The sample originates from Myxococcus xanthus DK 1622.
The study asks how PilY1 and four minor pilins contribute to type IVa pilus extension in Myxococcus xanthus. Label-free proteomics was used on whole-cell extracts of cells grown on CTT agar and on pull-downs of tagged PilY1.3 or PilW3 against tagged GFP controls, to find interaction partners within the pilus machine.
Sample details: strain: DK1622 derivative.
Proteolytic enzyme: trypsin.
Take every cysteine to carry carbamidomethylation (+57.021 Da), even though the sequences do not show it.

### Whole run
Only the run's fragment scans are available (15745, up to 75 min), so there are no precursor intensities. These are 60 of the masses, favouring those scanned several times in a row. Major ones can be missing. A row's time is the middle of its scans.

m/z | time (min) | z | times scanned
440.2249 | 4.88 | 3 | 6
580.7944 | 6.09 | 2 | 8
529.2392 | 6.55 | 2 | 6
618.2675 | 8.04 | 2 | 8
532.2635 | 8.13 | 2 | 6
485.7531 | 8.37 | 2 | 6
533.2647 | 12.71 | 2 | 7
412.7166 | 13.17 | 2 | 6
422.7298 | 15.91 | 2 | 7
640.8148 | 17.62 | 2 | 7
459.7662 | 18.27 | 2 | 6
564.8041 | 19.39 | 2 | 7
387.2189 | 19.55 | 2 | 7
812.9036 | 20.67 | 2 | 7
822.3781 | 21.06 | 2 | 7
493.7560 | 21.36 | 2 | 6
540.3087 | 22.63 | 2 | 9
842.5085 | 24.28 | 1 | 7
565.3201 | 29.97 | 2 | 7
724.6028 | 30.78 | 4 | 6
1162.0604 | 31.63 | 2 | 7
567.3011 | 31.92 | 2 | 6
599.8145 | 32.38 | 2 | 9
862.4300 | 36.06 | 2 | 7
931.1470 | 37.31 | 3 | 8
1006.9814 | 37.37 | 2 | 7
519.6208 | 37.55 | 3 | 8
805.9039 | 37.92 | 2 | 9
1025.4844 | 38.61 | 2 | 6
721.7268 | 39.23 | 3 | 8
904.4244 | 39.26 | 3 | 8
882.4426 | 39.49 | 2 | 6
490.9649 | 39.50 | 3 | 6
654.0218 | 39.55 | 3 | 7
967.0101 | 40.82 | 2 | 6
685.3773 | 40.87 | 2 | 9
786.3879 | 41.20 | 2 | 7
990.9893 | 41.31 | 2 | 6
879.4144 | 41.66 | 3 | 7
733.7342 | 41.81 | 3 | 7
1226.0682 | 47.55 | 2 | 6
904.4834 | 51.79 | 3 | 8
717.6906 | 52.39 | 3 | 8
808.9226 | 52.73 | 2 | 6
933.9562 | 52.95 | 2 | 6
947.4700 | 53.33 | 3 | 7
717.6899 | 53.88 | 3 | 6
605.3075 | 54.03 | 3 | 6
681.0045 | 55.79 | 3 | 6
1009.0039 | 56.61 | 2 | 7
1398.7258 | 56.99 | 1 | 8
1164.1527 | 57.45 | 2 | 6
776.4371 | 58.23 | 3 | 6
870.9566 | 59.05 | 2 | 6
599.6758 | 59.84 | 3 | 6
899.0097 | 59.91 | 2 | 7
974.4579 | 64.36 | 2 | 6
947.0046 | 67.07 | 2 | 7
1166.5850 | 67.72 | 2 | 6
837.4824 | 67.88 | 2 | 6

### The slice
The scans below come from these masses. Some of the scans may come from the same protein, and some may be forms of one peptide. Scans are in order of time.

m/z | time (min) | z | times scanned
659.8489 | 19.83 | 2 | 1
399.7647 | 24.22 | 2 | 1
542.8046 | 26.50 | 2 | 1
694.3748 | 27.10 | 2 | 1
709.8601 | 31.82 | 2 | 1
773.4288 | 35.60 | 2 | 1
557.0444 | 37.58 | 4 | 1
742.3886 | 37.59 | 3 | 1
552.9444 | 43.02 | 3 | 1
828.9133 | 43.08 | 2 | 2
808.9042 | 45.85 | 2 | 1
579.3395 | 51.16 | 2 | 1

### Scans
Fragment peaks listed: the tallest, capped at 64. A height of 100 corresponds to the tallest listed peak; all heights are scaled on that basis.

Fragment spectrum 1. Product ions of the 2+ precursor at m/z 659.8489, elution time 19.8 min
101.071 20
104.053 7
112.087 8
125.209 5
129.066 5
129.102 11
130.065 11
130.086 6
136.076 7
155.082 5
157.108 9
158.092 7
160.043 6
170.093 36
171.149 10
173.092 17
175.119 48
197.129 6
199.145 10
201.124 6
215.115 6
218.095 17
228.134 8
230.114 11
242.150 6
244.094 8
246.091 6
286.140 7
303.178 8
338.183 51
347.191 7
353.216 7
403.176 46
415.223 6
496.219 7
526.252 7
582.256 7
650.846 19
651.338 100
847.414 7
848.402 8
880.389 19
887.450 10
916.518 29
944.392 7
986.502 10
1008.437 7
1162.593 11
What it could be:
1. RMDSVAAGVVTGR: 90%
Ion assignments: 101.071 = internal-AG-CO | 104.053 = M immonium | 112.087 = R-NH3 immonium | 129.066 = internal-AG | 157.108 = y1-H2O | 158.092 = y1-NH3 | 171.149 = internal-VV-CO | 175.119 = y1 | 199.145 = internal-VV | 201.124 = internal-VT | 215.115 = y2-NH3 | 228.134 = internal-AGV | 242.150 = internal-VAA | 403.176 = b3 | 415.223 = y4-NH3 | 650.846 = p-H2O++ | 651.338 = p-NH3++ | 887.450 = b9 | 916.518 = y10 | 986.502 = b10 | 1162.593 = y12

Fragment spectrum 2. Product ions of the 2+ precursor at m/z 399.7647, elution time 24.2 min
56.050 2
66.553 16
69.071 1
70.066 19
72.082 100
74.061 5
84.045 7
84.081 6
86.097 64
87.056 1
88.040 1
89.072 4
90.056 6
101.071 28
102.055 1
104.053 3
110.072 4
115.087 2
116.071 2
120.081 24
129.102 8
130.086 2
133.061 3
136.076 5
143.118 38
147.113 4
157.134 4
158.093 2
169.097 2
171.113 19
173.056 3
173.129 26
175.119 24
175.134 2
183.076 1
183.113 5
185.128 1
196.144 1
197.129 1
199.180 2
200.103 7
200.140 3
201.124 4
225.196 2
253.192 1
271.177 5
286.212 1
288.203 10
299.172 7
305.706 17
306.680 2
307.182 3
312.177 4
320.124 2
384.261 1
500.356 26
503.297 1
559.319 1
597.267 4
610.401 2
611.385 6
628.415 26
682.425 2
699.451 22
What it could be:
1. VAQVLLR: 99%
Ion assignments: 72.082 = V immonium | 84.045 = Q-NH3 immonium | 86.097 = L/I immonium | 101.071 = Q immonium | 143.118 = a2 | 158.093 = y1-NH3 | 171.113 = b2 | 175.119 = y1 | 200.103 = internal-AQ | 271.177 = a3 | 288.203 = y2 | 299.172 = b3 | 384.261 = y3-NH3 | 500.356 = y4 | 611.385 = y5-NH3 | 628.415 = y5 | 682.425 = y6-NH3 | 699.451 = y6

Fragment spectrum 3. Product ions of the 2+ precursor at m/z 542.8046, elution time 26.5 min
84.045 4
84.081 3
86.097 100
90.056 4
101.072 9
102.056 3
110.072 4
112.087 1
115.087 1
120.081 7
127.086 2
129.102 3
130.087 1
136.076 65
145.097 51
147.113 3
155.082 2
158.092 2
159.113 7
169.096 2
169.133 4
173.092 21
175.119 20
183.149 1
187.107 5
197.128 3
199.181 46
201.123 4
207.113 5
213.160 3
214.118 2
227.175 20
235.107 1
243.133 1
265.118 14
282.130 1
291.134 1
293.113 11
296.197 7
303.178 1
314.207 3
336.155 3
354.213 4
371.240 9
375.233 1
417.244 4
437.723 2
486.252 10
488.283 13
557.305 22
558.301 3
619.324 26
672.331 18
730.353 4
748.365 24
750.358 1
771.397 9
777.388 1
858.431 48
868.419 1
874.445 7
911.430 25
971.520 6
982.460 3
What it could be:
1. ILSVDGEPVR: 99%
Ion assignments: 84.045 = E-H2O immonium | 86.097 = L/I immonium | 102.056 = E immonium | 112.087 = R-NH3 immonium | 158.092 = y1-NH3 | 159.113 = internal-SV-CO | 169.096 = internal-SV-H2O | 169.133 = internal-PV-CO | 175.119 = y1 | 187.107 = internal-SV | 197.128 = internal-PV | 199.181 = a2 | 201.123 = internal-LS | 227.175 = b2 | 296.197 = b3-H2O | 314.207 = b3 | 354.213 = y3-NH3 | 371.240 = y3 | 557.305 = y5 | 672.331 = y6 | 771.397 = y7 | 858.431 = y8 | 971.520 = y9
Probably co-isolated: TAYEMALER (2+), giving 173.092 = b2 | 336.155 = b3 | 417.244 = y3 | 488.283 = y4 | 619.324 = y5 | 748.365 = y6 | 911.430 = y7 | 982.460 = y8

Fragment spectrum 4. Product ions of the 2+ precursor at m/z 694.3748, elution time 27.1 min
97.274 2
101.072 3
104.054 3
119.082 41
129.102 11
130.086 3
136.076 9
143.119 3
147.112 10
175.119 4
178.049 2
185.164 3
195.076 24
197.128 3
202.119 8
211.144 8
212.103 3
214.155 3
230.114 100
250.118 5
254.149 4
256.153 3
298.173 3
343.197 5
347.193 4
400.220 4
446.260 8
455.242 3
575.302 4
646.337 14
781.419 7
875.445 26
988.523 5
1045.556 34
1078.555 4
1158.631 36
What it could be:
1. TQLGLTQAEVAEK: 99%
Ion assignments: 101.072 = Q immonium | 129.102 = y1-H2O | 130.086 = y1-NH3 | 147.112 = y1 | 202.119 = a2 | 212.103 = b2-H2O | 230.114 = b2 | 343.197 = b3 | 347.193 = y3 | 400.220 = b4 | 446.260 = y4 | 575.302 = y5 | 646.337 = y6 | 875.445 = y8 | 988.523 = y9 | 1045.556 = y10 | 1158.631 = y11

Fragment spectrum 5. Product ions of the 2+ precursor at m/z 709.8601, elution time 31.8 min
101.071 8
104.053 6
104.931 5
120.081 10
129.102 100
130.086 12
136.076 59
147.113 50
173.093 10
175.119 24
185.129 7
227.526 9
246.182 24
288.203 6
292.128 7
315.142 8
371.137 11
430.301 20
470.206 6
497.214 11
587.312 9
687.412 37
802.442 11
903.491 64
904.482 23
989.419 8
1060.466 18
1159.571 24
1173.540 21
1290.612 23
What it could be:
1. KMDEEQLDALVK: 99%
Ion assignments: 101.071 = Q immonium | 104.053 = M immonium | 129.102 = y1-H2O | 130.086 = y1-NH3 | 147.113 = y1 | 246.182 = y2 | 430.301 = y4 | 989.419 = b8 | 1060.466 = b9 | 1159.571 = y10 | 1173.540 = b10 | 1290.612 = y11

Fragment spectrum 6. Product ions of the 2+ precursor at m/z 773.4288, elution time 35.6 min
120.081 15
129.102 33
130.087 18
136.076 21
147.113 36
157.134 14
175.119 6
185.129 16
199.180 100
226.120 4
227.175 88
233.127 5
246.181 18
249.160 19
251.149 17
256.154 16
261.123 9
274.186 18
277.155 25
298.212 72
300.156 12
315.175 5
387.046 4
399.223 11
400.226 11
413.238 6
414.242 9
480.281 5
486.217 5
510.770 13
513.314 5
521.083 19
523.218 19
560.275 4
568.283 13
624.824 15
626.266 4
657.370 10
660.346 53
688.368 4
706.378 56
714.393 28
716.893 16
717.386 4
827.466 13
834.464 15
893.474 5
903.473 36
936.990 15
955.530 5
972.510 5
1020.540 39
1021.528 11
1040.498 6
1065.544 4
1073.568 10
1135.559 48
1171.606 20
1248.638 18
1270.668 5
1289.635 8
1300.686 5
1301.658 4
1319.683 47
What it could be:
1. IIALDGEKPESFVK: 99%
Ion assignments: 120.081 = F immonium | 129.102 = y1-H2O | 130.087 = y1-NH3 | 147.113 = y1 | 157.134 = internal-IA-CO | 185.129 = internal-IA | 199.180 = a2 | 227.175 = b2 | 246.181 = y2 | 298.212 = b3 | 300.156 = internal-ALD | 413.238 = internal-IALD | 480.281 = y4 | 510.770 = y9++ | 560.275 = internal-PESFV | 568.283 = y10++ | 624.824 = y11++ | 660.346 = y12++ | 688.368 = y6-H2O | 706.378 = y6 | 716.893 = y13++ | 834.464 = y7 | 1020.540 = y9 | 1135.559 = y10 | 1248.638 = y11 | 1300.686 = b12 | 1301.658 = y12-H2O | 1319.683 = y12

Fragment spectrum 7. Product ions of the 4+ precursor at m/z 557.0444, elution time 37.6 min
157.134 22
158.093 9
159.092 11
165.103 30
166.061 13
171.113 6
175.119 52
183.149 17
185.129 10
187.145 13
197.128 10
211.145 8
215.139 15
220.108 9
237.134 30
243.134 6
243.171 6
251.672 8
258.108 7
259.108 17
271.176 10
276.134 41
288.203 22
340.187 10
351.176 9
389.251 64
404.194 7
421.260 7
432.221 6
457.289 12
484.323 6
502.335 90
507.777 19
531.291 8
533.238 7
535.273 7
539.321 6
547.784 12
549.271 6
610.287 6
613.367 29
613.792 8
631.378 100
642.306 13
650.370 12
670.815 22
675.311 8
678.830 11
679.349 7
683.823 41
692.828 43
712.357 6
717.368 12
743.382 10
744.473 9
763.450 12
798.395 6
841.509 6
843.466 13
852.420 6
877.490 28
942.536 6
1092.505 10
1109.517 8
What it could be:
1. FQQELDKHAEGTPLELTLR: 99%
Ion assignments: 158.093 = y1-NH3 | 175.119 = y1 | 183.149 = internal-PL-CO | 187.145 = internal-LT-CO | 197.128 = internal-LT-H2O | 211.145 = internal-PL | 215.139 = internal-LT | 243.134 = internal-EL | 251.672 = y4++ | 258.108 = internal-QE | 259.108 = b2-NH3 | 271.176 = y2-NH3 | 276.134 = b2 | 288.203 = y2 | 340.187 = internal-PLE | 389.251 = y3 | 404.194 = b3 | 421.260 = y7++ | 484.323 = y4-H2O | 502.335 = y4 | 533.238 = b4 | 549.271 = b9++ | 613.367 = y5-H2O | 613.792 = b10++ | 631.378 = y5 | 642.306 = b11++ | 683.823 = b12-H2O++ | 692.828 = b12++ | 841.509 = y7

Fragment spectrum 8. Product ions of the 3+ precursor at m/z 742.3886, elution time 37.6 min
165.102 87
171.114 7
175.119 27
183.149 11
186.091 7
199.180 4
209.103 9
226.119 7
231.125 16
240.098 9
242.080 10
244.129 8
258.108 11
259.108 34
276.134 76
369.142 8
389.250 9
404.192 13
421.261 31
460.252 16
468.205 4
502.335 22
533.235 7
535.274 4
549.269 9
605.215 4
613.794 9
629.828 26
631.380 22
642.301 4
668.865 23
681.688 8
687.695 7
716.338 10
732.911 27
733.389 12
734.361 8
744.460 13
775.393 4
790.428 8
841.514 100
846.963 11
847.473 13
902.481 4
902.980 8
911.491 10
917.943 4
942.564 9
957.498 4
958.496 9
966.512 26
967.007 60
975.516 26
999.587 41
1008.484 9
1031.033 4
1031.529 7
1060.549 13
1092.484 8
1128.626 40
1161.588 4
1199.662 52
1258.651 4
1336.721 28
Same neutral mass as scan 7, in a different charge state and at about the same time. Recurring here: that scan's b10++, b11++, y1, y3, y4, y5, y7 and y7++.
What it could be:
1. FQQELDKHAEGTPLELTLR: 99%
Ion assignments: 175.119 = y1 | 209.103 = internal-HA | 240.098 = internal-QE-H2O | 244.129 = internal-DK | 258.108 = internal-QE | 259.108 = b2-NH3 | 276.134 = b2 | 389.250 = y3 | 404.192 = b3 | 421.261 = y7++ | 502.335 = y4 | 533.235 = b4 | 549.269 = b9++ | 613.794 = b10++ | 631.380 = y5 | 642.301 = b11++ | 668.865 = y12++ | 732.911 = y13++ | 744.460 = y6 | 790.428 = y14++ | 841.514 = y7 | 846.963 = y15++ | 902.481 = y16-H2O++ | 902.980 = y16-NH3++ | 911.491 = y16++ | 942.564 = y8 | 966.512 = y17-H2O++ | 967.007 = y17-NH3++ | 975.516 = y17++ | 999.587 = y9 | 1008.484 = b8-H2O | 1031.033 = y18-NH3++ | 1031.529 = y18-NH3++ 13C | 1128.626 = y10 | 1199.662 = y11 | 1336.721 = y12

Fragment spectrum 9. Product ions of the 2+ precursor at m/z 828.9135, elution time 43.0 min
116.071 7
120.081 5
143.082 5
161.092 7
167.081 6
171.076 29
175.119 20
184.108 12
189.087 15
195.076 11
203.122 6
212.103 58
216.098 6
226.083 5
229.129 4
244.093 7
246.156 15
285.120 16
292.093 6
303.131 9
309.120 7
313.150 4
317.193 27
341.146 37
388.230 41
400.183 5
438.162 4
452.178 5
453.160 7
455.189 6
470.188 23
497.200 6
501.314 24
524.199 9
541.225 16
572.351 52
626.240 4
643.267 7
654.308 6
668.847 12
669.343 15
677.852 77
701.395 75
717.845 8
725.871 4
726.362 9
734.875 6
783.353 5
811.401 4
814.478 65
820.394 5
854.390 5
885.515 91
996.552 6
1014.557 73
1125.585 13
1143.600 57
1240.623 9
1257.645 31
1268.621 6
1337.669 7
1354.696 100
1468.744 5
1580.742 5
What it could be:
1. STNPNEEALEALAAAR: 99%
Ion assignments: 143.082 = internal-AA | 161.092 = a2 | 171.076 = b2-H2O | 175.119 = y1 | 184.108 = internal-NP-CO | 189.087 = b2 | 212.103 = internal-NP | 216.098 = internal-TN | 226.083 = internal-NE-H2O | 229.129 = y2-NH3 | 244.093 = internal-NE | 246.156 = y2 | 285.120 = b3-H2O | 303.131 = b3 | 313.150 = internal-TNP | 317.193 = y3 | 341.146 = internal-PNE | 388.230 = y4 | 400.183 = b4 | 455.189 = internal-NPNE | 470.188 = internal-PNEE | 497.200 = b5-NH3 | 501.314 = y5 | 541.225 = internal-PNEEA | 572.351 = y6 | 626.240 = b6-NH3 | 643.267 = b6 | 654.308 = internal-PNEEAL | 668.847 = y13-H2O++ | 669.343 = y13-NH3++ | 677.852 = y13++ | 701.395 = y7 | 725.871 = y14-H2O++ | 726.362 = y14-NH3++ | 734.875 = y14++ | 814.478 = y8 | 820.394 = p-NH3++ | 885.515 = y9 | 996.552 = y10-H2O | 1014.557 = y10 | 1125.585 = y11-H2O | 1143.600 = y11 | 1240.623 = y12-NH3 | 1257.645 = y12 | 1337.669 = y13-NH3 | 1354.696 = y13 | 1468.744 = y14

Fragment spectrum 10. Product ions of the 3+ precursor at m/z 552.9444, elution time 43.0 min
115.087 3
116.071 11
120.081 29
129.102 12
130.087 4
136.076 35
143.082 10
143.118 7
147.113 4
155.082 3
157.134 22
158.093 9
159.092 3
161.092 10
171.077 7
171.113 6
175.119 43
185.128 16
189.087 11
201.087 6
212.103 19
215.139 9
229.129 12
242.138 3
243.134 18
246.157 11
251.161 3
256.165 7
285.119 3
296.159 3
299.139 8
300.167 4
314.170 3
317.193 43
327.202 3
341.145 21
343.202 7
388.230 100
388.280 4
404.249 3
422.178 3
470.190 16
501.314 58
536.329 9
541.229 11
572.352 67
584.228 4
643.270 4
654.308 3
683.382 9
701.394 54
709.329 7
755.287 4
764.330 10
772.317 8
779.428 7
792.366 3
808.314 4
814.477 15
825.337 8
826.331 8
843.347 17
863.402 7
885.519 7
The same neutral mass as scan 9, in a different charge state and at about the same time. The peaks in common include that scan's y2, y3, y4, y5, y6, y7, y8 and y9.
What it could be:
1. STNPNEEALEALAAAR: 99%
Ion assignments: 115.087 = internal-AA-CO | 143.082 = internal-AA | 157.134 = internal-AL-CO | 158.093 = y1-NH3 | 161.092 = a2 | 171.077 = b2-H2O | 175.119 = y1 | 185.128 = internal-AL | 189.087 = b2 | 201.087 = internal-EA | 212.103 = internal-NP | 215.139 = internal-LE-CO | 229.129 = y2-NH3 | 243.134 = internal-LE | 246.157 = y2 | 251.161 = y5++ | 256.165 = internal-ALA | 285.119 = b3-H2O | 296.159 = internal-EAL-H2O | 300.167 = y3-NH3 | 314.170 = internal-EAL | 317.193 = y3 | 327.202 = internal-ALAA | 341.145 = internal-PNE | 388.230 = y4 | 470.190 = internal-PNEE | 501.314 = y5 | 541.229 = internal-PNEEA | 572.352 = y6 | 643.270 = b6 | 654.308 = internal-PNEEAL | 683.382 = y7-H2O | 701.394 = y7 | 755.287 = b7-NH3 | 772.317 = b7 | 814.477 = y8 | 825.337 = b8-H2O | 843.347 = b8 | 885.519 = y9

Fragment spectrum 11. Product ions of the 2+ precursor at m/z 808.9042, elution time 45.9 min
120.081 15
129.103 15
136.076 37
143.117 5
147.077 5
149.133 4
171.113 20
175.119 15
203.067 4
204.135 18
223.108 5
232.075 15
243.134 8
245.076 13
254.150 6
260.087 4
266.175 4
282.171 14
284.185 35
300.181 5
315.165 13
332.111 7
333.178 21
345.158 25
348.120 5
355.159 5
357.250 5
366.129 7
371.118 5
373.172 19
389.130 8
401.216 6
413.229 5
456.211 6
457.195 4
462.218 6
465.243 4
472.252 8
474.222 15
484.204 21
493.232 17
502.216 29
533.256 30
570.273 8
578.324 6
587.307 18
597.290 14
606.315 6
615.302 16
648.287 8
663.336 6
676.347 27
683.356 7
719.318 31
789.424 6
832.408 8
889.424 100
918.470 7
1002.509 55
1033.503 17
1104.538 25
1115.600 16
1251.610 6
What it could be:
1. IGSDELLGLADAEEGK: 99%
Ion assignments: 129.103 = y1-H2O | 143.117 = a2 | 171.113 = b2 | 203.067 = internal-SD | 204.135 = y2 | 243.134 = internal-EL | 245.076 = internal-DE | 260.087 = internal-GSD | 315.165 = y3-H2O | 332.111 = internal-SDE | 333.178 = y3 | 355.159 = b4-H2O | 373.172 = b4 | 389.130 = internal-GSDE | 462.218 = y4 | 474.222 = a5 | 484.204 = b5-H2O | 502.216 = b5 | 533.256 = y5 | 587.307 = a6 | 597.290 = b6-H2O | 615.302 = b6 | 648.287 = y6 | 719.318 = y7 | 832.408 = y8 | 889.424 = y9 | 1002.509 = y10 | 1115.600 = y11

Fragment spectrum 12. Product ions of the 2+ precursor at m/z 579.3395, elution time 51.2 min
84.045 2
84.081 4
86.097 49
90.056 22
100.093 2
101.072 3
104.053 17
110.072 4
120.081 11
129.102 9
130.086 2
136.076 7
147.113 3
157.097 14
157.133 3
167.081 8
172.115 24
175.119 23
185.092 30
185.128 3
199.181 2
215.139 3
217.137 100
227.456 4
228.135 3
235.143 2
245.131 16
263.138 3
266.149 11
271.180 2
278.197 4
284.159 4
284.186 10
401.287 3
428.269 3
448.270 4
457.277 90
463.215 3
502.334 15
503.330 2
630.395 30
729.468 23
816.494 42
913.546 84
What it could be:
1. MLPSVQTLLR: 99%
Ion assignments: 84.045 = Q-NH3 immonium | 86.097 = L/I immonium | 101.072 = Q immonium | 104.053 = M immonium | 157.097 = internal-PS-CO | 167.081 = internal-PS-H2O | 175.119 = y1 | 185.092 = internal-PS | 215.139 = internal-TL | 217.137 = a2 | 228.135 = internal-VQ | 245.131 = b2 | 266.149 = internal-PSV-H2O | 271.180 = y2-NH3 | 284.159 = internal-PSV | 401.287 = y3 | 448.270 = y8-H2O++ | 457.277 = y8++ | 502.334 = y4 | 630.395 = y5 | 729.468 = y6 | 816.494 = y7 | 913.546 = y8

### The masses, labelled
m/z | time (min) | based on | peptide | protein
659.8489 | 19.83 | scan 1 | RMDSVAAGVVTGR | Peptidase, M50A (S2P protease) subfamily (Q1D997)
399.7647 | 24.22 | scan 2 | VAQVLLR | DNA-binding protein (Q1D3X4)
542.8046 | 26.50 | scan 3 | ILSVDGEPVR | Peptidase, M50A (S2P protease) subfamily (Q1D997)
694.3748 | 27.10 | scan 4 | TQLGLTQAEVAEK | DNA-binding protein (Q1D3X4)
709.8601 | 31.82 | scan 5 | KMDEEQLDALVK | DNA-binding protein (Q1D3X4)
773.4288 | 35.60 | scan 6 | IIALDGEKPESFVK | Peptidase, M50A (S2P protease) subfamily (Q1D997)
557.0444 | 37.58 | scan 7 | FQQELDKHAEGTPLELTLR | Peptidase, M50A (S2P protease) subfamily (Q1D997)
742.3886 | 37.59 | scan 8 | FQQELDKHAEGTPLELTLR | Peptidase, M50A (S2P protease) subfamily (Q1D997)
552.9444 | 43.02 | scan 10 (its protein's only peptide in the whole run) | STNPNEEALEALAAAR | DUF485 domain-containing protein (Q1D029) (rests on one peptide)
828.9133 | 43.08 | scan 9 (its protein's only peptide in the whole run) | STNPNEEALEALAAAR | DUF485 domain-containing protein (Q1D029) (rests on one peptide)
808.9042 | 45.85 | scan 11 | IGSDELLGLADAEEGK | DNA-binding protein (Q1D3X4)
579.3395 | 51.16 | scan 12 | MLPSVQTLLR | DNA-binding protein (Q1D3X4)

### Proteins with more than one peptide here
- Scans 1, 3, 6, 7 and 8: 4 peptides of Peptidase, M50A (S2P protease) subfamily (MXAN_2557, Q1D997). These scans cover residues 160-169, 264-295 and 344-357 of its 555 residues.
- Scans 2, 4, 5, 11 and 12: 5 peptides of DNA-binding protein (MXAN_4480, Q1D3X4). These scans cover residues 63-75, 91-100, 107-122 and 142-160 of its 160 residues.